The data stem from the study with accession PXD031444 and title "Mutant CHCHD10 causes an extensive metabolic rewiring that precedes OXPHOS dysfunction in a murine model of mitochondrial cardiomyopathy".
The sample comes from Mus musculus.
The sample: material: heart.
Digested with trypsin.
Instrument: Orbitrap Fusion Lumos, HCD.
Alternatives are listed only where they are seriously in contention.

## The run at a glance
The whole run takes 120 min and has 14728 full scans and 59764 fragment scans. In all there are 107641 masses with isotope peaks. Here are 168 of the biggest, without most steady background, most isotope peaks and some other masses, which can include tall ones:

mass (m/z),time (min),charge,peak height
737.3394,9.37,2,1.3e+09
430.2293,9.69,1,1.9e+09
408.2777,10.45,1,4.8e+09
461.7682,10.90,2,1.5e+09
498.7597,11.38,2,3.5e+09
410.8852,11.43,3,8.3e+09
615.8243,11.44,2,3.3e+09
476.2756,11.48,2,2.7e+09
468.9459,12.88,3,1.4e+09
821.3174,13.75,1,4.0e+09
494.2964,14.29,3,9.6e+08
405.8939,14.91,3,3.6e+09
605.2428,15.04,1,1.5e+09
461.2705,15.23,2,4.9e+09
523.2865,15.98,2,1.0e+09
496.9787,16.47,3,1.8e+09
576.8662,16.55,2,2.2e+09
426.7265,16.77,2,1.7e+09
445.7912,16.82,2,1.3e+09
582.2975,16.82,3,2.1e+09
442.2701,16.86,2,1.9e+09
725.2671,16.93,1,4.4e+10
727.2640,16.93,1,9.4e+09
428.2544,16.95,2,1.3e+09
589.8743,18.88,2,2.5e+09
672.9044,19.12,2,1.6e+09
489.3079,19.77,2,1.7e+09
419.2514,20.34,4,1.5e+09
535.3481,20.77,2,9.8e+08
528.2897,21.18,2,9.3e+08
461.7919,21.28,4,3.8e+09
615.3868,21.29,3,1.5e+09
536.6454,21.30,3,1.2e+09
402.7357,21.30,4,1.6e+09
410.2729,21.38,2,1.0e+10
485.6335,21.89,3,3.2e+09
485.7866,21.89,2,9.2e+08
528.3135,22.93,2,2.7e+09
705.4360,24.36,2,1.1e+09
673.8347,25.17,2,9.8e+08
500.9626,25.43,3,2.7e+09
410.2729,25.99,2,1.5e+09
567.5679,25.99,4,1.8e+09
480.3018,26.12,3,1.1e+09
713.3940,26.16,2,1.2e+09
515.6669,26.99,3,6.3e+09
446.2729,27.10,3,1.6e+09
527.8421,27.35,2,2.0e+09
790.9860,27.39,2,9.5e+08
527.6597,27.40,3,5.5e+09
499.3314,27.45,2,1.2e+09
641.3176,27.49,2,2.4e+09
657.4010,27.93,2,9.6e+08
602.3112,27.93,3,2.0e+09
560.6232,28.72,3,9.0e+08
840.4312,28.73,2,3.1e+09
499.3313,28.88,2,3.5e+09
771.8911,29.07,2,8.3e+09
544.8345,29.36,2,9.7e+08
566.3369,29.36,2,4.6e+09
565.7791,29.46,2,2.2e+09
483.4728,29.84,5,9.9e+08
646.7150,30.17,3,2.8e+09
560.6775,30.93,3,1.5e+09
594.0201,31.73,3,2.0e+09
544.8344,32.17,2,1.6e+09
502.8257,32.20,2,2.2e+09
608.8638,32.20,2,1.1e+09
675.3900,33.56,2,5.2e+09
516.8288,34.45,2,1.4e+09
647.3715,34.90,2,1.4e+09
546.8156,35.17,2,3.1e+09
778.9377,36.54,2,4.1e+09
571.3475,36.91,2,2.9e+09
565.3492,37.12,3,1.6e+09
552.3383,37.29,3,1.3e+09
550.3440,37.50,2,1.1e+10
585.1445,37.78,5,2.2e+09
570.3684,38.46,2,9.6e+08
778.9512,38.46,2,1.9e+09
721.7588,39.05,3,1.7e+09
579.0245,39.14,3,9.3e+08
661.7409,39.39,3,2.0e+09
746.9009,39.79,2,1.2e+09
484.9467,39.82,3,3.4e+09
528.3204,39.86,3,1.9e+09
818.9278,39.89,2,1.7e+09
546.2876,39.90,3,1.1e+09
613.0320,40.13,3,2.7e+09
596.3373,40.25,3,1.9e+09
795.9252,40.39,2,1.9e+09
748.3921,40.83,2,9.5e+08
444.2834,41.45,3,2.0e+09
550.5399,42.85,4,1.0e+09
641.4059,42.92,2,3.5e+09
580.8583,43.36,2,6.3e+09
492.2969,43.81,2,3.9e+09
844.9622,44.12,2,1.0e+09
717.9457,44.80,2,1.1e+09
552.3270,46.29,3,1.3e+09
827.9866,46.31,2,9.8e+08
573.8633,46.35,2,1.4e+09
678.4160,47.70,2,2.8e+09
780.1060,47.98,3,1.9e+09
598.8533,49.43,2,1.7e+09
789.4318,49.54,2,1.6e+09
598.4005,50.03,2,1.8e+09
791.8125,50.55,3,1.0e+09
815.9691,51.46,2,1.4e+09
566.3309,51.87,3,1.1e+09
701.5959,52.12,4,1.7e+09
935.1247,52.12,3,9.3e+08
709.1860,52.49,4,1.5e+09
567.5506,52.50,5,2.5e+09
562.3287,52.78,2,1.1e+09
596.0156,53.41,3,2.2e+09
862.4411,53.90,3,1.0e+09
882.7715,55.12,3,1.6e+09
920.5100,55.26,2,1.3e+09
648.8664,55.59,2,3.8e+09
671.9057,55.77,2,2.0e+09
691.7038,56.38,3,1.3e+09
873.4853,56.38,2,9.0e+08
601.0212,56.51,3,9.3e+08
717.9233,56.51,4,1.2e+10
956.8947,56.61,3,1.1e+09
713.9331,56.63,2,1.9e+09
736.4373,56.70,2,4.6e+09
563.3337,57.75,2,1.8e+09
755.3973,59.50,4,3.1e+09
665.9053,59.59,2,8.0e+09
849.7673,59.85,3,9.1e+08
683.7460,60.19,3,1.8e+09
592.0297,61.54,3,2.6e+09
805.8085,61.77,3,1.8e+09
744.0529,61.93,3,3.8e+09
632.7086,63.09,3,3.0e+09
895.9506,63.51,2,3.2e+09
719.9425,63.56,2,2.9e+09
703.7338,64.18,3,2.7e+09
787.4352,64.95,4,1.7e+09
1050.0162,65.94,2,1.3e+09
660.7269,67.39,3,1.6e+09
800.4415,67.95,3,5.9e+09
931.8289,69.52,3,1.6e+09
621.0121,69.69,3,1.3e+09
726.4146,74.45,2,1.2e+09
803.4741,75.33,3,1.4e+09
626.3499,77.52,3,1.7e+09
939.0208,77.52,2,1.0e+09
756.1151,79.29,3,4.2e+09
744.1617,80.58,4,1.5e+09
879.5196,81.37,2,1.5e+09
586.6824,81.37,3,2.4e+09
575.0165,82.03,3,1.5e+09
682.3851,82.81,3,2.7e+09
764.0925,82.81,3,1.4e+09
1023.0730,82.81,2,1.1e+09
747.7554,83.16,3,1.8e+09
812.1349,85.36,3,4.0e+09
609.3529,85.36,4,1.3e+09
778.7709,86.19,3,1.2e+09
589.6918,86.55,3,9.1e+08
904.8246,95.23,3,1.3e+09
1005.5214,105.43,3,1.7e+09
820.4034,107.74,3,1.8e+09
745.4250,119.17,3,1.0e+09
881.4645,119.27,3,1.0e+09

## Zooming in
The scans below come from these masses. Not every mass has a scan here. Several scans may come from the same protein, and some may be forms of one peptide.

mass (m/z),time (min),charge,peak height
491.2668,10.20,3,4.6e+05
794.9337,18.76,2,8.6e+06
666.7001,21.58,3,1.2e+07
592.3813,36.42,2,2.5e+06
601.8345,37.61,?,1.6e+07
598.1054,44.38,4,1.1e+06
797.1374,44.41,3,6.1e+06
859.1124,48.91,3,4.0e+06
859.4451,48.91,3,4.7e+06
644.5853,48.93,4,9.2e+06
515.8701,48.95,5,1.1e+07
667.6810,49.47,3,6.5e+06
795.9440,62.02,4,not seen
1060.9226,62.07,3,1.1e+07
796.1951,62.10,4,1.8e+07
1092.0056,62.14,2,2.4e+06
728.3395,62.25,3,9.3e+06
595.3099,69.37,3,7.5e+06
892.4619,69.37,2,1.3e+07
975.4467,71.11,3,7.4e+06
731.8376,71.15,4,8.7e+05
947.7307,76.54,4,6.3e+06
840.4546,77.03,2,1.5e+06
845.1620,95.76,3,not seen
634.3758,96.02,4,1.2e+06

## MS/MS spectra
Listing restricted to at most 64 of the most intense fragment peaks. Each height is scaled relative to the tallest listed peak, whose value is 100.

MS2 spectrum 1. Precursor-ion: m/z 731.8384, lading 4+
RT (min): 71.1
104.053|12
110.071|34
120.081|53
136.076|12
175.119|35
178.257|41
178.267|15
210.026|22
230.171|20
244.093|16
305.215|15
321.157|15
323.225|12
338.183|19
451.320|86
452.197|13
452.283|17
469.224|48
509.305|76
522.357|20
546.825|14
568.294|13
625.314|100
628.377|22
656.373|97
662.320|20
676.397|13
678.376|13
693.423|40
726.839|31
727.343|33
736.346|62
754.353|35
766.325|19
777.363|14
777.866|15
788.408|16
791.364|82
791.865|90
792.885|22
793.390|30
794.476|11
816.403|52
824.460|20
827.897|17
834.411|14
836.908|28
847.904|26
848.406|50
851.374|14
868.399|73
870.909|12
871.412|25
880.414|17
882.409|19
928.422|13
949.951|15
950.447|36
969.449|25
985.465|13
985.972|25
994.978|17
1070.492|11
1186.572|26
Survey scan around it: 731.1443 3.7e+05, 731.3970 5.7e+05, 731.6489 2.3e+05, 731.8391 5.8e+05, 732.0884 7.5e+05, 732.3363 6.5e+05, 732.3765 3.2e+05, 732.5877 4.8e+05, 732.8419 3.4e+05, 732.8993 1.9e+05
Peak labels: 104.053 (imm. M) | 110.071 (imm. H) | 120.081 (imm. F) | 136.076 (imm. Y) | 175.119 (y(1)+) | 244.093 (NE internal) | 305.215 (cleaved tag) | 321.157 (y(2)-NH3+) | 338.183 (y(2)+) | 452.197 (y(3)-NH3+) | 452.283 (b(1)+) | 469.224 (y(3)+) | 509.305 (b(2)+) | 568.294 (y(4)+) | 625.314 (y(5)+) | 628.377 (a(3)+) | 656.373 (b(3)+) | 662.320 (b(9)++) | 726.839 (b(10)++) | 727.343 (b(10)++ M+1) | 736.346 (y(6)-H2O+) | 754.353 (y(6)+) | 788.408 (a(4)+) | 791.364 (b(11)++) | 791.865 (b(11)++ M+1) | 816.403 (b(4)+) | 847.904 (b(12)++) | 848.406 (b(12)++ M+1) | 851.374 (y(7)-NH3+) | 868.399 (y(7)+) | 969.449 (y(8)+) | 1070.492 (y(9)+) | 1186.572 (b(8)+)
Putative peptide: [TMTpro]-FGFC[Carbamidomethyl]PMAAHEEIC[Carbamidomethyl]TTNEGVMYR [99%]
Protein: Fibronectin (Fn1, P11276)

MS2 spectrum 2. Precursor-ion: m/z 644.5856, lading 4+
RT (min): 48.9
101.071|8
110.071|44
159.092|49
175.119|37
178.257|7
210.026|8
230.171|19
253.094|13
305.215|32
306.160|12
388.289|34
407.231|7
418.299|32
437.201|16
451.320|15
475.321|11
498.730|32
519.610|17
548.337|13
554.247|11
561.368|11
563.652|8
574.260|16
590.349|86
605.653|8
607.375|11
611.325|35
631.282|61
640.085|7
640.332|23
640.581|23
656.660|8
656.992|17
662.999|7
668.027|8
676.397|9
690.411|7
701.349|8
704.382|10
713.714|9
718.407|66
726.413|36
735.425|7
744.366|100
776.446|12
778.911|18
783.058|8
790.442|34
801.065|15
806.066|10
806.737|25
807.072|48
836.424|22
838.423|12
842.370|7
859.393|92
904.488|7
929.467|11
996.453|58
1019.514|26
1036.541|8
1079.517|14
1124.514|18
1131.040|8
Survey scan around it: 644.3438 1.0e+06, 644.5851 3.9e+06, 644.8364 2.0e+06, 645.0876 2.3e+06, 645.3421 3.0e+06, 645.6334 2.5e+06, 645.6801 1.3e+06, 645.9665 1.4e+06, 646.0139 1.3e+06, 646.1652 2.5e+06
Peak labels: 101.071 (imm. Q) | 110.071 (imm. H) | 159.092 (imm. W) | 175.119 (y(1)+) | 253.094 (HD internal) | 305.215 (cleaved tag) | 306.160 (y(2)+) | 418.299 (b(1)+) | 437.201 (y(3)+) | 475.321 (b(2)+) | 498.730 (y(8)++) | 519.610 (y(10)+++) | 548.337 (DK[TMTpro] internal) | 554.247 (y(9)-NH3++) | 561.368 (K[TMTpro]Q internal) | 574.260 (y(4)+) | 590.349 (b(3)+) | 611.325 (b(10)+++) | 631.282 (y(5)+) | 640.085 (precursor-H2O++++) | 640.332 (precursor-NH3++++) | 640.581 (precursor-NH3++++ M+1) | 668.027 (b(12)+++) | 676.397 (DK[TMTpro]Q internal) | 690.411 (a(4)+) | 713.714 (b(13)+++) | 718.407 (b(4)+) | 726.413 (b(7)++) | 744.366 (y(6)+) | 778.911 (y(10)++) | 790.442 (b(8)++) | 836.424 (y(11)++) | 842.370 (y(7)-NH3+) | 859.393 (y(7)+) | 904.488 (b(5)+) | 929.467 (y(12)++) | 996.453 (y(8)+) | 1019.514 (b(6)+) | 1079.517 (y(15)++) | 1124.514 (y(9)+)
Putative peptide: [TMTpro]-IGDQWDK[TMTpro]QHDLGHMMR [99%]
Protein: Fibronectin (Fn1, P11276)

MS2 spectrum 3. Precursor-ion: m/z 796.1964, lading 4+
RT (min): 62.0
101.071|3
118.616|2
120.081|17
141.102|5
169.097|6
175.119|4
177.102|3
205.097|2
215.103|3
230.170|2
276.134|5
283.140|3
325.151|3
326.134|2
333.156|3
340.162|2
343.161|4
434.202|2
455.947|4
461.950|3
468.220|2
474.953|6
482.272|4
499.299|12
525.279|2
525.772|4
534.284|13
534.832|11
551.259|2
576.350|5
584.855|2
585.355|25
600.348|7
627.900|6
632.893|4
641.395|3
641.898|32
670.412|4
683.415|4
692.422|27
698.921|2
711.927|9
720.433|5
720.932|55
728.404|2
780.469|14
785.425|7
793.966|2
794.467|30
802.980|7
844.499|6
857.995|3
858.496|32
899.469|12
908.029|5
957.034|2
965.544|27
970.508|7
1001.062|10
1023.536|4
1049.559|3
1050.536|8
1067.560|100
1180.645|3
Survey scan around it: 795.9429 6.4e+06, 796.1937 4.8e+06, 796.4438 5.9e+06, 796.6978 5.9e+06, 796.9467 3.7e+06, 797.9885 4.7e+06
Peak labels: 101.071 (imm. Q) | 120.081 (imm. F) | 141.102 (PA-CO internal) | 169.097 (PA internal) | 175.119 (y(1)+) | 177.102 (GF-CO internal) | 205.097 (GF internal) | 215.103 (VD internal) | 276.134 (FQ internal) | 283.140 (PAN internal) | 333.156 (GFQ internal) | 340.162 (PANG internal) | 343.161 (QVD internal) | 434.202 (TGFQ internal) | 468.220 (PANGQ internal) | 482.272 (y(4)-NH3+) | 499.299 (y(4)+) | 525.279 (y(10)-H2O++) | 525.772 (y(10)-NH3++) | 534.284 (y(10)++) | 534.832 (b(4)++) | 576.350 (b(5)-H2O++) | 585.355 (b(5)++) | 600.348 (y(5)+) | 632.893 (b(6)-H2O++) | 641.898 (b(6)++) | 683.415 (b(7)-H2O++) | 692.422 (b(7)++) | 711.927 (b(8)-H2O++) | 720.932 (b(8)++) | 728.404 (y(6)+) | 785.425 (y(7)+) | 794.467 (b(9)++) | 858.496 (b(10)++) | 899.469 (y(8)+) | 908.029 (b(11)++) | 957.034 (b(12)-NH3++) | 965.544 (b(12)++) | 970.508 (y(9)+) | 1001.062 (b(13)++) | 1049.559 (y(10)-H2O+) | 1050.536 (y(10)-NH3+) | 1067.560 (y(10)+) | 1180.645 (y(11)+)
Putative peptide: [TMTpro]-TK[TMTpro]TETITGFQVDAIPANGQTPVQR via the M+1 peak [99%]
Protein: Fibronectin (Fn1, P11276)

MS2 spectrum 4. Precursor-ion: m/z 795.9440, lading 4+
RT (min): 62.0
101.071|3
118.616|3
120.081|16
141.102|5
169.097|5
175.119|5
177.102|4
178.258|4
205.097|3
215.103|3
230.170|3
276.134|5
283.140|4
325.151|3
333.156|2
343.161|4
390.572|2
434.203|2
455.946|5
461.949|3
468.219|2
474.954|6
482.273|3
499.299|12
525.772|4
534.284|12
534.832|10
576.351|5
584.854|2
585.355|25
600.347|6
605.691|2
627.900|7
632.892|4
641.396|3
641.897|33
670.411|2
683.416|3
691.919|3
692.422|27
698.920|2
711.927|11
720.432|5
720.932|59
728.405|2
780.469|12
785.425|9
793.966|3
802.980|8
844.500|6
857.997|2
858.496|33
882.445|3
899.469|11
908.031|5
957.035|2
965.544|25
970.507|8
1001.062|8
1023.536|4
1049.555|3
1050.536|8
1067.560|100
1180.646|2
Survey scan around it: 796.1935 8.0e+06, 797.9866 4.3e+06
Peak labels: 101.071 (imm. Q) | 120.081 (imm. F) | 141.102 (PA-CO internal) | 169.097 (PA internal) | 175.119 (y(1)+) | 177.102 (GF-CO internal) | 205.097 (GF internal) | 215.103 (VD internal) | 276.134 (FQ internal) | 283.140 (PAN internal) | 333.156 (GFQ internal) | 343.161 (QVD internal) | 434.203 (TGFQ internal) | 468.219 (PANGQ internal) | 482.273 (y(4)-NH3+) | 499.299 (y(4)+) | 525.772 (y(10)-NH3++) | 534.284 (y(10)++) | 534.832 (b(4)++) | 576.351 (b(5)-H2O++) | 585.355 (b(5)++) | 600.347 (y(5)+) | 632.892 (b(6)-H2O++) | 641.897 (b(6)++) | 683.416 (b(7)-H2O++) | 692.422 (b(7)++) | 711.927 (b(8)-H2O++) | 720.932 (b(8)++) | 728.405 (y(6)+) | 785.425 (y(7)+) | 858.496 (b(10)++) | 882.445 (y(8)-NH3+) | 899.469 (y(8)+) | 908.031 (b(11)++) | 957.035 (b(12)-NH3++) | 965.544 (b(12)++) | 970.507 (y(9)+) | 1001.062 (b(13)++) | 1049.555 (y(10)-H2O+) | 1050.536 (y(10)-NH3+) | 1067.560 (y(10)+) | 1180.646 (y(11)+)
Putative peptide: [TMTpro]-TK[TMTpro]TETITGFQVDAIPANGQTPVQR [99%]
Protein: Fibronectin (Fn1, P11276)

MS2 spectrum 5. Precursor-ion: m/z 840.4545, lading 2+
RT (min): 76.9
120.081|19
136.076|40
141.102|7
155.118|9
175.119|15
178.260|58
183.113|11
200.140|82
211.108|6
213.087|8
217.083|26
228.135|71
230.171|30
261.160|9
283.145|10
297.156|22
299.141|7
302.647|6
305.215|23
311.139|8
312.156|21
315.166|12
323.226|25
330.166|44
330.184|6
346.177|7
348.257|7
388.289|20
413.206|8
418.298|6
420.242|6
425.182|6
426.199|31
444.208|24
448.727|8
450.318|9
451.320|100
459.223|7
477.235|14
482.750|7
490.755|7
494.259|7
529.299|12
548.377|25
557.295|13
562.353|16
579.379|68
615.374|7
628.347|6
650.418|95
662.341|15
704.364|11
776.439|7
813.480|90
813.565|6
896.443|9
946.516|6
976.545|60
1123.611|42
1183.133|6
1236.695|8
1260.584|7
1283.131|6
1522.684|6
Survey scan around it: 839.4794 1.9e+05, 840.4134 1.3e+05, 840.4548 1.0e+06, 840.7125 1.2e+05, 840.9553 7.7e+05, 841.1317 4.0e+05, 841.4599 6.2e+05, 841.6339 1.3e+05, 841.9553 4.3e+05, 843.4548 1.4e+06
Peak labels: 120.081 (imm. F) | 136.076 (imm. Y) | 200.140 (a(2)+) | 211.108 (b(2)-NH3+) | 217.083 (SE internal) | 228.135 (b(2)+) | 261.160 (LF internal) | 283.145 (FY-CO internal) | 297.156 (b(3)-H2O+) | 305.215 (cleaved tag) | 311.139 (FY internal) | 312.156 (ISE-H2O internal) | 315.166 (b(3)+) | 330.166 (ISE internal) | 426.199 (b(4)-H2O+) | 444.208 (b(4)+) | 451.320 (y(1)+) | 477.235 (SELF internal) | 529.299 (a(5)+) | 557.295 (b(5)+) | 562.353 (y(2)-NH3+) | 579.379 (y(2)+) | 650.418 (y(3)+) | 704.364 (b(6)+) | 813.480 (y(4)+) | 976.545 (y(5)+) | 1123.611 (y(6)+) | 1236.695 (y(7)+)
Putative peptide: NISELFYYAQK[TMTpro] [99%]
Protein: Mitochondrial Rho GTPase 2 (Rhot2, Q8JZN7) (or a close relative)

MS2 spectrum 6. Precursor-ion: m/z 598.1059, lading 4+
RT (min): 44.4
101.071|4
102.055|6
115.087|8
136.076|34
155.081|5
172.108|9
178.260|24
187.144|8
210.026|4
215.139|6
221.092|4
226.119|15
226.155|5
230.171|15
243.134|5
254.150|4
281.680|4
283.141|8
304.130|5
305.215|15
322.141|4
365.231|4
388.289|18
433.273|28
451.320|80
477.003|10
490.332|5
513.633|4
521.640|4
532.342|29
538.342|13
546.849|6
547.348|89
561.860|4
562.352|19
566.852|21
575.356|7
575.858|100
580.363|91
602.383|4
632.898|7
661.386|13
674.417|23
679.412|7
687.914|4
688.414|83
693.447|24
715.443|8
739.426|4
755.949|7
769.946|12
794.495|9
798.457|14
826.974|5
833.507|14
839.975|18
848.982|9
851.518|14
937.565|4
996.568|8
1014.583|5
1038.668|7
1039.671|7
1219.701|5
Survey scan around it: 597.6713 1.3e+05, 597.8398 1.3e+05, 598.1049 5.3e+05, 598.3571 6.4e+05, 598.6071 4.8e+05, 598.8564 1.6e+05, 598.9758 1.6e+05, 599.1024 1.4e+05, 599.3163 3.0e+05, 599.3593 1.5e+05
Peak labels: 101.071 (imm. Q) | 102.055 (imm. E) | 136.076 (imm. Y) | 155.081 (GP internal) | 187.144 (TL-CO internal) | 215.139 (TL internal) | 221.092 (YG internal) | 226.119 (PQ internal) | 243.134 (LE internal) | 281.680 (y(2)-H2O++) | 283.141 (GPQ internal) | 304.130 (YGT-H2O internal) | 305.215 (cleaved tag) | 322.141 (YGT internal) | 433.273 (b(2)+) | 451.320 (y(1)+) | 490.332 (K[TMTpro]G internal) | 532.342 (b(3)+) | 538.342 (b(5)-H2O++) | 547.348 (b(5)++) | 562.352 (y(2)-H2O+) | 566.852 (b(6)-H2O++) | 575.858 (b(6)++) | 580.363 (y(2)+) | 661.386 (b(4)+) | 679.412 (b(8)-H2O++) | 688.414 (b(8)++) | 693.447 (y(3)+) | 715.443 (K[TMTpro]GPQ internal) | 769.946 (b(9)++) | 794.495 (y(4)+) | 798.457 (b(10)++) | 833.507 (y(5)-H2O+) | 839.975 (b(11)-H2O++) | 848.982 (b(11)++) | 851.518 (y(5)+) | 996.568 (y(6)-H2O+) | 1014.583 (y(6)+)
Putative peptide: [TMTpro]-GAVEK[TMTpro]GPQYGTLEK[TMTpro] [99%]
Protein: Protein kinase C and casein kinase II substrate protein 3 (Pacsin3, Q99JB8)

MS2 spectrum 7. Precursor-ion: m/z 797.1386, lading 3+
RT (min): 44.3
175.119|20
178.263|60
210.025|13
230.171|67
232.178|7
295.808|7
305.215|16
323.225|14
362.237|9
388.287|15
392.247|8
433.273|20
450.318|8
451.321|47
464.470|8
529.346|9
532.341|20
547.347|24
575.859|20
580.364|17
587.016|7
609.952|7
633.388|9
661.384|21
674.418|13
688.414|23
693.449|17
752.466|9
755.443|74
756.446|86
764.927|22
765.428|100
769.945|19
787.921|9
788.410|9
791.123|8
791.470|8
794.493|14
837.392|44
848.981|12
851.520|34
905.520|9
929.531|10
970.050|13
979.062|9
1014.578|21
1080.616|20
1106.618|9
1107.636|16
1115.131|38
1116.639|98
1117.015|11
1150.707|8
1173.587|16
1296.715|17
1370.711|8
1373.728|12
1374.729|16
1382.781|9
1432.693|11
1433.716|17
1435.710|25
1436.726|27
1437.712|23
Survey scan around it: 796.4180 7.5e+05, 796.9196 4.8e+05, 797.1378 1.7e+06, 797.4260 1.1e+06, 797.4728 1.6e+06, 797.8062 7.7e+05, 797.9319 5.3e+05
The same neutral mass as scan 6, in a different charge state and at about the same time. Shared peaks include that scan's b(9)++, b(11)++, y(1)+, y(2)+, y(3)+, y(4)+, y(5)+ and y(6)+.
Peak labels: 305.215 (cleaved tag) | 362.237 (b(1)+) | 433.273 (b(2)+) | 451.321 (y(1)+) | 532.341 (b(3)+) | 547.347 (b(5)++) | 575.859 (b(6)++) | 580.364 (y(2)+) | 633.388 (a(4)+) | 661.384 (b(4)+) | 688.414 (b(8)++) | 693.449 (y(3)+) | 769.945 (b(9)++) | 794.493 (y(4)+) | 848.981 (b(11)++) | 851.520 (y(5)+) | 905.520 (b(12)++) | 929.531 (y(11)++) | 970.050 (b(13)++) | 979.062 (y(12)++) | 1014.578 (y(6)+) | 1150.707 (b(6)+) | 1296.715 (y(9)+)
Putative peptide: [TMTpro]-GAVEK[TMTpro]GPQYGTLEK[TMTpro] [99%]
Protein: Protein kinase C and casein kinase II substrate protein 3 (Pacsin3, Q99JB8)

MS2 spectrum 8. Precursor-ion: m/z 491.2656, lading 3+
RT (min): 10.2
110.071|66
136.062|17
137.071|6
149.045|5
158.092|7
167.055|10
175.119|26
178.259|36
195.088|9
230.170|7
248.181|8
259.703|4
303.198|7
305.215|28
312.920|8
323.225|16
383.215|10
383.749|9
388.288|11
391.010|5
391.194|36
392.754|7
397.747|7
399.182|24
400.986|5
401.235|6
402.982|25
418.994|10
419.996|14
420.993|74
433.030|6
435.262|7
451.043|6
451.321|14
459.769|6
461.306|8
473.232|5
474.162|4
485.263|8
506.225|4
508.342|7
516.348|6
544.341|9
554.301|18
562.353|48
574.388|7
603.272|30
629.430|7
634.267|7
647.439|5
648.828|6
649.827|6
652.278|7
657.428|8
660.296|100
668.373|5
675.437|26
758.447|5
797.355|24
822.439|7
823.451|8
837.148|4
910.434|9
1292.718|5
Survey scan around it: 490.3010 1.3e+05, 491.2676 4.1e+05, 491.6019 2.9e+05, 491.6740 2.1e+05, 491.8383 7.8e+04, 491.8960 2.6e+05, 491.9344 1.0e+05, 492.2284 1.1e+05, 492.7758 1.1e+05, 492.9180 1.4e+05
Peak labels: 110.071 (imm. H) | 158.092 (y(1)-NH3+) | 175.119 (y(1)+) | 195.088 (HG internal) | 305.215 (cleaved tag) | 391.194 (y(3)+) | 397.747 (b(4)-H2O++) | 399.182 (y(7)++) | 435.262 (b(5)++) | 485.263 (precursor-H2O+++) | 506.225 (y(4)+) | 544.341 (b(2)-H2O+) | 562.353 (b(2)+) | 603.272 (y(5)+) | 647.439 (a(3)+) | 657.428 (b(3)-H2O+) | 660.296 (y(6)+) | 675.437 (b(3)+) | 797.355 (y(7)+) | 910.434 (y(8)+)
Putative peptide: EK[TMTpro]LHGPDSER [99%]
Protein: Protein kinase C and casein kinase II substrate protein 3 (Pacsin3, Q99JB8)

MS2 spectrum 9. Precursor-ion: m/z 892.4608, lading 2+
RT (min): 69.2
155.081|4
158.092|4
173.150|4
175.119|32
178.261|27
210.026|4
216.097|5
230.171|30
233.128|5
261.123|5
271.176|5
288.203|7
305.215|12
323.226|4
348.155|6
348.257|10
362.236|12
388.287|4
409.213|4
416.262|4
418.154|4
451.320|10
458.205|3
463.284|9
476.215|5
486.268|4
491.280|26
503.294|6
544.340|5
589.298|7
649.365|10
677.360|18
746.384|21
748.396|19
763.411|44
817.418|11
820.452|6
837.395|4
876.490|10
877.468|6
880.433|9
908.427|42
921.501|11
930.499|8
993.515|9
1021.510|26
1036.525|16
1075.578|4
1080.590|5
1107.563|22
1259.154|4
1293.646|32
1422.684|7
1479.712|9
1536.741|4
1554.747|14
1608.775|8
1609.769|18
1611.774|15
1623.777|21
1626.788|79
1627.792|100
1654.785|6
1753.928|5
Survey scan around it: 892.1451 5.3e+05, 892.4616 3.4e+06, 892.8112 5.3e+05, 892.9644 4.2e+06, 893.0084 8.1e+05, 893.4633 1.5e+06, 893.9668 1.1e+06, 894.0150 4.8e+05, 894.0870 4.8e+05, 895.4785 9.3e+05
Peak labels: 158.092 (y(1)-NH3+) | 175.119 (y(1)+) | 216.097 (SQ internal) | 233.128 (PY-CO internal) | 261.123 (PY internal) | 271.176 (y(2)-NH3+) | 288.203 (y(2)+) | 305.215 (cleaved tag) | 348.155 (PYS internal) | 362.236 (b(1)+) | 416.262 (y(3)+) | 418.154 (WAC[Carbamidomethyl] internal) | 463.284 (a(2)+) | 476.215 (PYSQ internal) | 486.268 (y(4)-NH3+) | 491.280 (b(2)+) | 503.294 (y(4)+) | 589.298 (PYSQL internal) | 649.365 (a(3)+) | 677.360 (b(3)+) | 746.384 (y(6)-NH3+) | 748.396 (b(4)+) | 763.411 (y(6)+) | 876.490 (y(7)+) | 880.433 (a(5)+) | 908.427 (b(5)+) | 993.515 (a(6)+) | 1021.510 (b(6)+) | 1036.525 (y(8)+) | 1107.563 (y(9)+) | 1293.646 (y(10)+) | 1422.684 (y(11)+)
Putative peptide: [TMTpro]-GEWAC[Carbamidomethyl]IPYSQLR [99%]
Protein: Fibronectin (Fn1, P11276)

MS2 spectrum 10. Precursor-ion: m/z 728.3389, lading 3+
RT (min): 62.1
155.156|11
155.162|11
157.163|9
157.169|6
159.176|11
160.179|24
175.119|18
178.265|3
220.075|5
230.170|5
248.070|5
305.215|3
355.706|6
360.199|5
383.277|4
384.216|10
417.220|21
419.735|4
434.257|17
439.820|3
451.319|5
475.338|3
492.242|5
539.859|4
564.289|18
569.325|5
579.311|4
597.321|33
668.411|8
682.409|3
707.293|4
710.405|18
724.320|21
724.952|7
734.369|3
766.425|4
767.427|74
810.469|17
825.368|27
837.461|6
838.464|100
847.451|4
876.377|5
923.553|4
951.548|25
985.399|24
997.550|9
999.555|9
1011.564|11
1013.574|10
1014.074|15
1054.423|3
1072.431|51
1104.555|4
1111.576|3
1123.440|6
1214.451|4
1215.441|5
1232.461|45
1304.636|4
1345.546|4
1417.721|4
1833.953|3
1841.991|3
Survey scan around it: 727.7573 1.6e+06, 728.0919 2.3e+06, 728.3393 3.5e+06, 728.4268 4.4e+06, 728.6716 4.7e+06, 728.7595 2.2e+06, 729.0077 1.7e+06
Peak labels: 175.119 (y(1)+) | 220.075 (C[Carbamidomethyl]S-CO internal) | 248.070 (C[Carbamidomethyl]S internal) | 305.215 (cleaved tag) | 360.199 (y(3)+) | 417.220 (y(4)+) | 434.257 (b(1)+) | 564.289 (y(5)+) | 569.325 (a(2)+) | 579.311 (b(2)-H2O+) | 597.321 (b(2)+) | 682.409 (a(3)+) | 707.293 (y(6)-NH3+) | 710.405 (b(3)+) | 724.320 (y(6)+) | 767.427 (b(4)+) | 810.469 (a(5)+) | 825.368 (y(7)+) | 838.464 (b(5)+) | 923.553 (a(6)+) | 951.548 (b(6)+) | 985.399 (y(8)+) | 1054.423 (y(9)-H2O+) | 1072.431 (y(9)+) | 1111.576 (b(7)+) | 1214.451 (y(10)-H2O+) | 1215.441 (y(10)-NH3+) | 1232.461 (y(10)+) | 1345.546 (y(11)+)
Putative peptide: [TMTpro]-EYLGAIC[Carbamidomethyl]SC[Carbamidomethyl]TC[Carbamidomethyl]FGGQR [99%]
Protein: Fibronectin (Fn1, P11276)

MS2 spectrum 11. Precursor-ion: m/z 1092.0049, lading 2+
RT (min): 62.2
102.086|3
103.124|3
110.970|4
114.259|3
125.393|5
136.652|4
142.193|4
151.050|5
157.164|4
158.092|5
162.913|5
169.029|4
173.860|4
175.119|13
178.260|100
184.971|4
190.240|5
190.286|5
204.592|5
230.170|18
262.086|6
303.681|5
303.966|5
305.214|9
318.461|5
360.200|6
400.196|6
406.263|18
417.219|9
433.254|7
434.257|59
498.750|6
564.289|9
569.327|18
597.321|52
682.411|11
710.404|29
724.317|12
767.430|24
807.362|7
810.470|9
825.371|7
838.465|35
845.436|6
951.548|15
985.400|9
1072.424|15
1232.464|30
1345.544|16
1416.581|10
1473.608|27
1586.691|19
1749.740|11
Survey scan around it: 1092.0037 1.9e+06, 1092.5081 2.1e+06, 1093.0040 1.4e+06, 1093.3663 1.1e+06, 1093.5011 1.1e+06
The same neutral mass as scan 10, in a different charge state and at about the same time. Shared peaks include scan 10's y(4)+, y(5)+, y(6)+, y(7)+, y(8)+, y(9)+, y(10)+ and y(11)+.
Peak labels: 158.092 (y(1)-NH3+) | 175.119 (y(1)+) | 262.086 (C[Carbamidomethyl]T internal) | 305.214 (cleaved tag) | 360.200 (y(3)+) | 400.196 (y(4)-NH3+) | 406.263 (a(1)+) | 417.219 (y(4)+) | 434.257 (b(1)+) | 564.289 (y(5)+) | 569.327 (a(2)+) | 597.321 (b(2)+) | 682.411 (a(3)+) | 710.404 (b(3)+) | 724.317 (y(6)+) | 767.430 (b(4)+) | 807.362 (y(7)-H2O+) | 810.470 (a(5)+) | 825.371 (y(7)+) | 838.465 (b(5)+) | 951.548 (b(6)+) | 985.400 (y(8)+) | 1072.424 (y(9)+) | 1232.464 (y(10)+) | 1345.544 (y(11)+) | 1416.581 (y(12)+) | 1473.608 (y(13)+) | 1586.691 (y(14)+) | 1749.740 (y(15)+)
Putative peptide: [TMTpro]-EYLGAIC[Carbamidomethyl]SC[Carbamidomethyl]TC[Carbamidomethyl]FGGQR [99%]
Protein: Fibronectin (Fn1, P11276)

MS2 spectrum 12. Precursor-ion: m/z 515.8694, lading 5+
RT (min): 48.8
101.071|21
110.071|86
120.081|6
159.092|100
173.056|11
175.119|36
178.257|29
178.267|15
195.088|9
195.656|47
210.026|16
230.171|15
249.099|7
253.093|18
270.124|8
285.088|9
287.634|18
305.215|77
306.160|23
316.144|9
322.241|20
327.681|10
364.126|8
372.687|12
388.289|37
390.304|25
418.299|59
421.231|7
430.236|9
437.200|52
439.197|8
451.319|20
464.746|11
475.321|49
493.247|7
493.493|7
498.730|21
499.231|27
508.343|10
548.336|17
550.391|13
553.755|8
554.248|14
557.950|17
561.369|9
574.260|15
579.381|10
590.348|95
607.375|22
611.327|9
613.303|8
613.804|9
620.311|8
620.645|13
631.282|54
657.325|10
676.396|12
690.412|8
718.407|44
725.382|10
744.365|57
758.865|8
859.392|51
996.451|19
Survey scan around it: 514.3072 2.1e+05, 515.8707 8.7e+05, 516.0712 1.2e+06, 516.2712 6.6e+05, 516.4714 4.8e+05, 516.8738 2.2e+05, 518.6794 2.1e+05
Same neutral mass as scan 2, in a different charge state and at about the same time. The peaks in common include that scan's y(2)+, y(3)+, y(4)+, y(5)+, y(6)+, y(7)+, y(8)+ and y(8)++.
Peak labels: 101.071 (imm. Q) | 110.071 (imm. H) | 159.092 (imm. W) | 173.056 (GD internal) | 175.119 (y(1)+) | 195.088 (GH internal) | 253.093 (HD internal) | 287.634 (y(4)++) | 305.215 (cleaved tag) | 306.160 (y(2)+) | 316.144 (y(5)++) | 372.687 (y(6)++) | 390.304 (a(1)+) | 418.299 (b(1)+) | 437.200 (y(3)+) | 475.321 (b(2)+) | 498.730 (y(8)++) | 548.336 (DK[TMTpro] internal) | 553.755 (y(9)-H2O++) | 554.248 (y(9)-NH3++) | 557.950 (y(11)+++) | 561.369 (K[TMTpro]Q internal) | 574.260 (y(4)+) | 590.348 (b(3)+) | 611.327 (b(10)+++) | 631.282 (y(5)+) | 676.396 (DK[TMTpro]Q internal) | 690.412 (a(4)+) | 718.407 (b(4)+) | 744.365 (y(6)+) | 859.392 (y(7)+) | 996.451 (y(8)+)
Putative peptide: [TMTpro]-IGDQWDK[TMTpro]QHDLGHMMR [99%]
Protein: Fibronectin (Fn1, P11276)

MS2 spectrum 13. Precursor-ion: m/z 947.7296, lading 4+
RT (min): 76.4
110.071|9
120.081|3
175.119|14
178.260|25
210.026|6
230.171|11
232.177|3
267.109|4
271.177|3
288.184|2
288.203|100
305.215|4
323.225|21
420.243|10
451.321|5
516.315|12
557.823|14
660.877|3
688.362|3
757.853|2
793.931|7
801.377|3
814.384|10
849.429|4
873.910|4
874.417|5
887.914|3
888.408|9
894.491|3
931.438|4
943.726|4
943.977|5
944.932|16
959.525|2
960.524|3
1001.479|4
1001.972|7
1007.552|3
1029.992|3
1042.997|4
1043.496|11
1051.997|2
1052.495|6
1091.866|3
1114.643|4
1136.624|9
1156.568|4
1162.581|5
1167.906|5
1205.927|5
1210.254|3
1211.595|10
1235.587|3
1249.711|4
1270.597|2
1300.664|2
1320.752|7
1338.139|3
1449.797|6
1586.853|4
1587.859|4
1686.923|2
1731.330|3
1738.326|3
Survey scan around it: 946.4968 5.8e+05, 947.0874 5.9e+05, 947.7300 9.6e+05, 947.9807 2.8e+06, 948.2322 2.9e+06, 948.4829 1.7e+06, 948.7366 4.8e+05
Peak labels: nothing assigned
Putative peptide: none found

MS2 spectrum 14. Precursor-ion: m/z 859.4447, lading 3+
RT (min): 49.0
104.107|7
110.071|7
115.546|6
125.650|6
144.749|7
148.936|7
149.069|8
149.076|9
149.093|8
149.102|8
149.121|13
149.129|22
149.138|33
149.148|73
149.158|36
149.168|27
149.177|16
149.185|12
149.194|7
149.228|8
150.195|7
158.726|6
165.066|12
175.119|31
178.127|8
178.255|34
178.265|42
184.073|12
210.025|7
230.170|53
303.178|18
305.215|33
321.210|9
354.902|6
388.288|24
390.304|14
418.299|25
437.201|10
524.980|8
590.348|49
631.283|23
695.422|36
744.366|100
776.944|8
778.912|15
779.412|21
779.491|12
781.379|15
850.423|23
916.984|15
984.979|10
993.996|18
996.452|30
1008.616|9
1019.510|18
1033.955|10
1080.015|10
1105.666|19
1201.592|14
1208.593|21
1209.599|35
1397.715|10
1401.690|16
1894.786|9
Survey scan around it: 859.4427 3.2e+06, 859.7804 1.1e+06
Peak labels: 110.071 (imm. H) | 175.119 (y(1)+) | 305.215 (cleaved tag) | 390.304 (a(1)+) | 418.299 (b(1)+) | 437.201 (y(3)+) | 590.348 (b(3)+) | 631.283 (y(5)+) | 744.366 (y(6)+) | 778.912 (y(10)++) | 779.412 (y(10)++ M+1) | 984.979 (y(13)-NH3++) | 996.452 (y(8)+) | 1019.510 (b(6)+)
Putative peptide: [TMTpro]-IGDQWDK[TMTpro]QHDLGHMMR via the M+1 peak [60%]; alternatively [TMTpro]-IGDQWDK[TMTpro]Q[Deamidated]HDLGHMMR [25%]
Deamidation and a 13C precursor both add about 1 Da.
Protein: Fibronectin (Fn1, P11276)

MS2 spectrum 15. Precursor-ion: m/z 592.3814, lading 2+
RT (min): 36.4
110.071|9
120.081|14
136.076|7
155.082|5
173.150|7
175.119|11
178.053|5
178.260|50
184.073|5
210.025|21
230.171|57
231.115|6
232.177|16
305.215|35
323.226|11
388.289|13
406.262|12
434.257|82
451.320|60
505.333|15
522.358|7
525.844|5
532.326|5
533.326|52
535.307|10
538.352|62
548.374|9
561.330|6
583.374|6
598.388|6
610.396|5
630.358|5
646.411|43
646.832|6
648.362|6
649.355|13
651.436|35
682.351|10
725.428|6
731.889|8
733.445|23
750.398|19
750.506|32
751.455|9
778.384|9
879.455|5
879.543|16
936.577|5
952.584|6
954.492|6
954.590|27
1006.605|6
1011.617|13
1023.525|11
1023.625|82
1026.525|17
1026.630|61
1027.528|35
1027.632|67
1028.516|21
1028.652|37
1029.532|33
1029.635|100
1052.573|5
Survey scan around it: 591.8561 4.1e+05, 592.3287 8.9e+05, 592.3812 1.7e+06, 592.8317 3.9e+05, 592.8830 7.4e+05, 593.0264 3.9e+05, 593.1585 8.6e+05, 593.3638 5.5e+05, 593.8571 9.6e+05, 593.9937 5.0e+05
Peak labels: 110.071 (imm. H) | 175.119 (y(1)+) | 305.215 (cleaved tag) | 406.262 (a(1)+) | 434.257 (b(1)+) | 505.333 (a(2)+) | 533.326 (b(2)+) | 538.352 (y(4)+) | 583.374 (precursor-H2O++) | 646.411 (b(3)+) | 651.436 (y(5)+) | 750.506 (y(6)+)
Putative peptide: [TMTpro]-EVLHLLR [90%]
Protein: FERM and PDZ domain-containing protein 2 (Frmpd2, A0A140LI67) (or a close relative)

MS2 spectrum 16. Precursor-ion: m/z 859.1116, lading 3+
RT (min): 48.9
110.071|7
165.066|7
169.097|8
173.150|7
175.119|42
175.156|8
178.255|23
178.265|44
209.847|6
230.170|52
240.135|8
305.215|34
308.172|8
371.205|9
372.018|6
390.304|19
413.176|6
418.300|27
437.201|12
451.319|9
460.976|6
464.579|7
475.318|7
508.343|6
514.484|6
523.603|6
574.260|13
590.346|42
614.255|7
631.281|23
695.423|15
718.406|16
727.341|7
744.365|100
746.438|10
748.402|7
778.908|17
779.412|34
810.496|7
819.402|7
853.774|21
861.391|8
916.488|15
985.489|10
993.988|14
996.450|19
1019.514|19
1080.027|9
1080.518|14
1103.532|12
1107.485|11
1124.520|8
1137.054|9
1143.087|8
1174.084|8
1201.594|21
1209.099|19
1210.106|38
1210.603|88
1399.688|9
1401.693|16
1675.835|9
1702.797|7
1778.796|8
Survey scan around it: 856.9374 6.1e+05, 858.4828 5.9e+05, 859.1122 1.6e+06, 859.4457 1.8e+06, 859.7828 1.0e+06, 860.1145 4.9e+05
The same neutral mass as scan 2, at another charge and at about the same time. Recurring here: scan 2's y(1)+, y(3)+, y(4)+, y(5)+, y(6)+, y(8)+, y(9)+ and y(10)++.
Peak labels: 110.071 (imm. H) | 175.119 (y(1)+) | 305.215 (cleaved tag) | 308.172 (LGH internal) | 390.304 (a(1)+) | 418.300 (b(1)+) | 437.201 (y(3)+) | 475.318 (b(2)+) | 574.260 (y(4)+) | 590.346 (b(3)+) | 614.255 (y(5)-NH3+) | 631.281 (y(5)+) | 718.406 (b(4)+) | 727.341 (y(6)-NH3+) | 744.365 (y(6)+) | 778.908 (y(10)++) | 916.488 (b(10)++) | 996.450 (y(8)+) | 1019.514 (b(6)+) | 1107.485 (y(9)-NH3+) | 1124.520 (y(9)+)
Putative peptide: [TMTpro]-IGDQWDK[TMTpro]QHDLGHMMR [99%]
Protein: Fibronectin (Fn1, P11276)

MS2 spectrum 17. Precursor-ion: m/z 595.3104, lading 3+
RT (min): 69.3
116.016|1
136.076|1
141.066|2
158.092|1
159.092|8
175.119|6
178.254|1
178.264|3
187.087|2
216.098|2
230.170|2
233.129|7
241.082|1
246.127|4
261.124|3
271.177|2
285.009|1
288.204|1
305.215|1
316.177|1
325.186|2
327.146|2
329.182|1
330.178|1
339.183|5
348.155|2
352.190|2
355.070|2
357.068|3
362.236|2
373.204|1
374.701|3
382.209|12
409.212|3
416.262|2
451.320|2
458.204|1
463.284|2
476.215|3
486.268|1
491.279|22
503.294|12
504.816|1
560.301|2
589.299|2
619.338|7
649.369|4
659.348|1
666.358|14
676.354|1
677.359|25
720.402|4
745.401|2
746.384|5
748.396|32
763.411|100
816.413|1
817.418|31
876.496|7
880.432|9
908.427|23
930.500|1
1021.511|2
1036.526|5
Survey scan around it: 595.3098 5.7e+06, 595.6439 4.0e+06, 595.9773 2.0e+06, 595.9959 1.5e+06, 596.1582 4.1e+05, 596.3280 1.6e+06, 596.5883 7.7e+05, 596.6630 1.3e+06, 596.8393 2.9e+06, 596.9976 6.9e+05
Same neutral mass as scan 9, in a different charge state and at about the same time. Recurring here: that scan's b(6)+, y(1)+, y(2)+, y(3)+, y(4)+, y(6)+, y(7)+ and y(8)+.
Peak labels: 136.076 (imm. Y) | 158.092 (y(1)-NH3+) | 159.092 (imm. W) | 175.119 (y(1)+) | 216.098 (SQ internal) | 233.129 (PY-CO internal) | 261.124 (PY internal) | 271.177 (y(2)-NH3+) | 288.204 (y(2)+) | 305.215 (cleaved tag) | 329.182 (SQL internal) | 348.155 (PYS internal) | 362.236 (b(1)+) | 373.204 (y(6)-H2O++) | 382.209 (y(6)++) | 416.262 (y(3)+) | 463.284 (a(2)+) | 476.215 (PYSQ internal) | 486.268 (y(4)-NH3+) | 491.279 (b(2)+) | 503.294 (y(4)+) | 589.299 (PYSQL internal) | 649.369 (a(3)+) | 659.348 (b(3)-H2O+) | 666.358 (y(5)+) | 677.359 (b(3)+) | 720.402 (a(4)+) | 745.401 (y(6)-H2O+) | 746.384 (y(6)-NH3+) | 748.396 (b(4)+) | 763.411 (y(6)+) | 876.496 (y(7)+) | 880.432 (a(5)+) | 908.427 (b(5)+) | 1021.511 (b(6)+) | 1036.526 (y(8)+)
Putative peptide: [TMTpro]-GEWAC[Carbamidomethyl]IPYSQLR [99%]
Protein: Fibronectin (Fn1, P11276)

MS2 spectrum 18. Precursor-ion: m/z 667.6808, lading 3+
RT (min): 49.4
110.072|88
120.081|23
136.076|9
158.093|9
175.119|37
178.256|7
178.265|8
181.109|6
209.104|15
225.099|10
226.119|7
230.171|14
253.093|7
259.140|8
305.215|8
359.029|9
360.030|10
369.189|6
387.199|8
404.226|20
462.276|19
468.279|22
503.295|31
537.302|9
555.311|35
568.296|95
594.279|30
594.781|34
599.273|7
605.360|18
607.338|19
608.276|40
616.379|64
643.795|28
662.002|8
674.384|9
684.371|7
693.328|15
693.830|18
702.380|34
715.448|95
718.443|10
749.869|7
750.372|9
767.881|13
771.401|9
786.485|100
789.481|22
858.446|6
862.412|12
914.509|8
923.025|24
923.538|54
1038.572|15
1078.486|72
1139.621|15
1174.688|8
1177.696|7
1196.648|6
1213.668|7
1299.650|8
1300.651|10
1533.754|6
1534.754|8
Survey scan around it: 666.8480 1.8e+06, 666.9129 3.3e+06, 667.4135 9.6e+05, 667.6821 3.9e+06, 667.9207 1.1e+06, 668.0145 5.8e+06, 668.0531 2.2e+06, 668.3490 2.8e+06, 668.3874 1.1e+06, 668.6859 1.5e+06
Peak labels: 110.072 (imm. H) | 120.081 (imm. F) | 136.076 (imm. Y) | 158.093 (y(1)-NH3+) | 175.119 (y(1)+) | 181.109 (HA-CO internal) | 209.104 (HA internal) | 225.099 (DH-CO internal) | 253.093 (DH internal) | 259.140 (y(2)-NH3+) | 305.215 (cleaved tag) | 387.199 (y(3)-NH3+) | 404.226 (y(3)+) | 462.276 (y(8)++) | 468.279 (b(1)+) | 503.295 (y(4)+) | 537.302 (b(2)-H2O+) | 555.311 (b(2)+) | 599.273 (b(7)-H2O++) | 608.276 (b(7)++) | 616.379 (y(5)+) | 643.795 (b(8)++) | 662.002 (precursor-NH3+++) | 674.384 (a(3)+) | 684.371 (b(3)-H2O+) | 693.328 (b(9)++) | 693.830 (b(9)++ M+1) | 702.380 (b(3)+) | 715.448 (y(6)+) | 749.869 (b(10)++) | 750.372 (b(10)++ M+1) | 786.485 (y(7)+) | 862.412 (b(4)+) | 923.538 (y(8)+) | 1038.572 (y(9)+) | 1078.486 (b(6)+) | 1139.621 (y(10)+) | 1299.650 (y(11)+) | 1300.651 (y(11)+ M+1) | 1533.754 (y(13)+) | 1534.754 (y(13)+ M+1)
Putative peptide: [TMTpro]-YSFC[Carbamidomethyl]TDHAVLVQTR [99%]
Protein: Fibronectin (Fn1, P11276)

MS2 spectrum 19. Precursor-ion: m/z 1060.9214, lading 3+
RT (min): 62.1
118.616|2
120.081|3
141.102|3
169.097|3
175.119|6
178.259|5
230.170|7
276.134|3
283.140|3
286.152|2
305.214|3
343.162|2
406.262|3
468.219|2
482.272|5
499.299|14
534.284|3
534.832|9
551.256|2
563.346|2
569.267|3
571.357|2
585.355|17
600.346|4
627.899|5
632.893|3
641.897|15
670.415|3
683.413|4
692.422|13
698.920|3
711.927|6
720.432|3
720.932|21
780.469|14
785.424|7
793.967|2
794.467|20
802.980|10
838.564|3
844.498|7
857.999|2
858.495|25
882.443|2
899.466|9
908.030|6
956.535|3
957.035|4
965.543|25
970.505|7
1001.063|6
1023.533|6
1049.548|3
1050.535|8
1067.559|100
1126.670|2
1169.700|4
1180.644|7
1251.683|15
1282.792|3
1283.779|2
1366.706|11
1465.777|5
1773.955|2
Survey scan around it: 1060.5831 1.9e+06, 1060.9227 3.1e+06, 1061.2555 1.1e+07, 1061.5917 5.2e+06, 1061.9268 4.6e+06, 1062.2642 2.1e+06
Same neutral mass as scan 4, at another charge and at about the same time. Recurring here: that scan's y(4)+, y(5)+, y(7)+, y(8)+, y(9)+, y(10)+, y(10)++ and y(11)+.
Peak labels: 120.081 (imm. F) | 141.102 (PA-CO internal) | 169.097 (PA internal) | 175.119 (y(1)+) | 276.134 (FQ internal) | 283.140 (PAN internal) | 286.152 (y(2)-NH3+) | 305.214 (cleaved tag) | 343.162 (QVD internal) | 406.262 (b(1)+) | 468.219 (PANGQ internal) | 482.272 (y(4)-NH3+) | 499.299 (y(4)+) | 534.284 (y(10)++) | 534.832 (b(4)++) | 569.267 (PANGQT internal) | 585.355 (b(5)++) | 600.346 (y(5)+) | 632.893 (b(6)-H2O++) | 641.897 (b(6)++) | 683.413 (b(7)-H2O++) | 692.422 (b(7)++) | 711.927 (b(8)-H2O++) | 720.932 (b(8)++) | 785.424 (y(7)+) | 794.467 (b(9)++) | 838.564 (b(2)+) | 858.495 (b(10)++) | 882.443 (y(8)-NH3+) | 899.466 (y(8)+) | 908.030 (b(11)++) | 956.535 (b(12)-H2O++) | 957.035 (b(12)-NH3++) | 965.543 (b(12)++) | 970.505 (y(9)+) | 1001.063 (b(13)++) | 1049.548 (y(10)-H2O+) | 1050.535 (y(10)-NH3+) | 1067.559 (y(10)+) | 1169.700 (b(5)+) | 1180.644 (y(11)+) | 1251.683 (y(12)+) | 1282.792 (b(6)+) | 1366.706 (y(13)+) | 1465.777 (y(14)+)
Putative peptide: [TMTpro]-TK[TMTpro]TETITGFQVDAIPANGQTPVQR [99%]
Protein: Fibronectin (Fn1, P11276)

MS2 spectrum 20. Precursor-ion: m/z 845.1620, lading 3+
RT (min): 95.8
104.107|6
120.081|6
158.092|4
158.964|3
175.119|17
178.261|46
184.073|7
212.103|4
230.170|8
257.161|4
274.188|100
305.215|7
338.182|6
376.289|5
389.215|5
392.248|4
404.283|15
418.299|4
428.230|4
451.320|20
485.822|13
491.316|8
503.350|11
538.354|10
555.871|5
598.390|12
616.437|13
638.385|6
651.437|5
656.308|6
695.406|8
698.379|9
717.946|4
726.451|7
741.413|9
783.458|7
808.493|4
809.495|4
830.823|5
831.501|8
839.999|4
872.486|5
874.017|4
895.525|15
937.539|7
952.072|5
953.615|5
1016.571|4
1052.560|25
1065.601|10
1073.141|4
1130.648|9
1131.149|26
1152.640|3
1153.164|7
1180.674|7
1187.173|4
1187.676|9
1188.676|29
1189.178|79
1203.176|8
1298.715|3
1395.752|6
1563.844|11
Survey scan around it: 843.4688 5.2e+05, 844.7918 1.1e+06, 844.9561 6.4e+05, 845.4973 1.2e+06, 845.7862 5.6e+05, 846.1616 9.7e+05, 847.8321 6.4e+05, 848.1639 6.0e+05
Peak labels: 158.092 (y(1)-NH3+) | 175.119 (y(1)+) | 257.161 (y(2)-NH3+) | 274.188 (y(2)+) | 305.215 (cleaved tag) | 376.289 (a(1)+) | 389.215 (y(3)+) | 404.283 (b(1)+) | 428.230 (y(7)-NH3++) | 485.822 (b(6)++) | 503.350 (b(2)+) | 616.437 (b(3)+) | 698.379 (y(12)++) | 831.501 (b(13)++) | 872.486 (y(7)+) | 895.525 (b(14)++) | 952.072 (b(15)++) | 953.615 (b(6)-NH3+) | 1065.601 (y(19)++) | 1073.141 (b(17)++) | 1130.648 (b(18)++) | 1395.752 (y(12)+) | 1563.844 (y(14)+)
Putative peptide: [TMTpro]-VVLPTRPAPPTVEQILEDVR [99%]
Protein: UPF0449 protein C19orf25 homolog (Q9D7E4)

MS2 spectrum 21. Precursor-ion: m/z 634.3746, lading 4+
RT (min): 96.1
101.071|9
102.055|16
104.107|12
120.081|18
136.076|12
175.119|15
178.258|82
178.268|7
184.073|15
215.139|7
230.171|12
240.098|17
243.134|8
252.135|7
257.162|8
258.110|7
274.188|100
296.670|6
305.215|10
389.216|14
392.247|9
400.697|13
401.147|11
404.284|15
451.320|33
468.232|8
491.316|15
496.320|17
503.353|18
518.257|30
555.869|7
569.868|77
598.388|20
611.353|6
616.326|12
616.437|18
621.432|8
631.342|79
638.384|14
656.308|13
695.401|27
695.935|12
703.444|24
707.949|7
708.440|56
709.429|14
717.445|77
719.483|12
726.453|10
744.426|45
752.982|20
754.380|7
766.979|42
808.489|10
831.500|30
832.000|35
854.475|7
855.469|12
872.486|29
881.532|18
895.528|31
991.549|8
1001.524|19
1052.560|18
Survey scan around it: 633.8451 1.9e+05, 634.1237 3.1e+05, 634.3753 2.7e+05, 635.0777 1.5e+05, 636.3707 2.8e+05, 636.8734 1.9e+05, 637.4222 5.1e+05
Peak labels: 101.071 (imm. Q) | 102.055 (imm. E) | 175.119 (y(1)+) | 215.139 (LE-CO internal) | 240.098 (EQ-H2O internal) | 243.134 (LE internal) | 257.162 (y(2)-NH3+) | 258.110 (EQ internal) | 274.188 (y(2)+) | 305.215 (cleaved tag) | 389.216 (y(3)+) | 404.284 (b(1)+) | 503.353 (b(2)+) | 518.257 (y(4)+) | 569.868 (b(8)++) | 616.437 (b(3)+) | 631.342 (y(5)+) | 708.440 (b(11)-H2O++) | 717.445 (b(11)++) | 744.426 (y(6)+) | 766.979 (b(12)++) | 831.500 (b(13)++) | 832.000 (b(13)++ M+1) | 854.475 (y(7)-H2O+) | 872.486 (y(7)+) | 895.528 (b(14)++) | 1001.524 (y(8)+)
Putative peptide: [TMTpro]-VVLPTRPAPPTVEQILEDVR via the M+1 peak [99%]
Protein: UPF0449 protein C19orf25 homolog (Q9D7E4)

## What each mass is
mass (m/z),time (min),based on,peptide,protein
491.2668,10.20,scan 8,EK[TMTpro]LHGPDSER,Pacsin3
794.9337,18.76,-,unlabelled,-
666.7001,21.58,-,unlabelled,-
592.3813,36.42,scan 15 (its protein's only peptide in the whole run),[TMTpro]-EVLHLLR,Frmpd2 (or a close relative) (rests on one peptide)
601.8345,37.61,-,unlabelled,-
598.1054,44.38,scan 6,[TMTpro]-GAVEK[TMTpro]GPQYGTLEK[TMTpro],Pacsin3
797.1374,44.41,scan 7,[TMTpro]-GAVEK[TMTpro]GPQYGTLEK[TMTpro],Pacsin3
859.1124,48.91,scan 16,[TMTpro]-IGDQWDK[TMTpro]QHDLGHMMR,Fn1
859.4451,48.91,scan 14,[TMTpro]-IGDQWDK[TMTpro]QHDLGHMMR via the M+1 peak (uncertain),Fn1
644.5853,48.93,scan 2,[TMTpro]-IGDQWDK[TMTpro]QHDLGHMMR,Fn1
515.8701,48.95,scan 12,[TMTpro]-IGDQWDK[TMTpro]QHDLGHMMR,Fn1
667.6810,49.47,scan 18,[TMTpro]-YSFC[Carbamidomethyl]TDHAVLVQTR,Fn1
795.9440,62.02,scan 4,[TMTpro]-TK[TMTpro]TETITGFQVDAIPANGQTPVQR,Fn1
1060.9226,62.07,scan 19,[TMTpro]-TK[TMTpro]TETITGFQVDAIPANGQTPVQR,Fn1
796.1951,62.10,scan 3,[TMTpro]-TK[TMTpro]TETITGFQVDAIPANGQTPVQR via the M+1 peak,Fn1
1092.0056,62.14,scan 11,[TMTpro]-EYLGAIC[Carbamidomethyl]SC[Carbamidomethyl]TC[Carbamidomethyl]FGGQR,Fn1
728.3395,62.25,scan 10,[TMTpro]-EYLGAIC[Carbamidomethyl]SC[Carbamidomethyl]TC[Carbamidomethyl]FGGQR,Fn1
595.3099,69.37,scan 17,[TMTpro]-GEWAC[Carbamidomethyl]IPYSQLR,Fn1
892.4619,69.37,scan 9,[TMTpro]-GEWAC[Carbamidomethyl]IPYSQLR,Fn1
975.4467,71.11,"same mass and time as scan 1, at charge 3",[TMTpro]-FGFC[Carbamidomethyl]PMAAHEEIC[Carbamidomethyl]TTNEGVMYR,Fn1
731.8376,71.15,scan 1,[TMTpro]-FGFC[Carbamidomethyl]PMAAHEEIC[Carbamidomethyl]TTNEGVMYR,Fn1
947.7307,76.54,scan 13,unlabelled,-
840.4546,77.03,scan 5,NISELFYYAQK[TMTpro],Rhot2 (or a close relative)
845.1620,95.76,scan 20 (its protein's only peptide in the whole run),[TMTpro]-VVLPTRPAPPTVEQILEDVR,UPF0449 protein C19orf25 homolog (Q9D7E4) (rests on one peptide)
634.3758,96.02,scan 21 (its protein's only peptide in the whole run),[TMTpro]-VVLPTRPAPPTVEQILEDVR via the M+1 peak,UPF0449 protein C19orf25 homolog (Q9D7E4) (rests on one peptide)

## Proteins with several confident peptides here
- Scans 1, 2, 3, 4, 9, 10, 11, 12, 14, 16, 17, 18 and 19: 6 peptides of Fibronectin (Fn1, P11276). These scans cover residues 398-411, 458-495, 504-515, 1926-1949 and 2401-2416 of its 2477 residues.
- Scans 6, 7 and 8: 2 peptides of Protein kinase C and casein kinase II substrate protein 3 (Pacsin3, Q99JB8). These scans cover residues 66-79 and 100-109 of its 424 residues.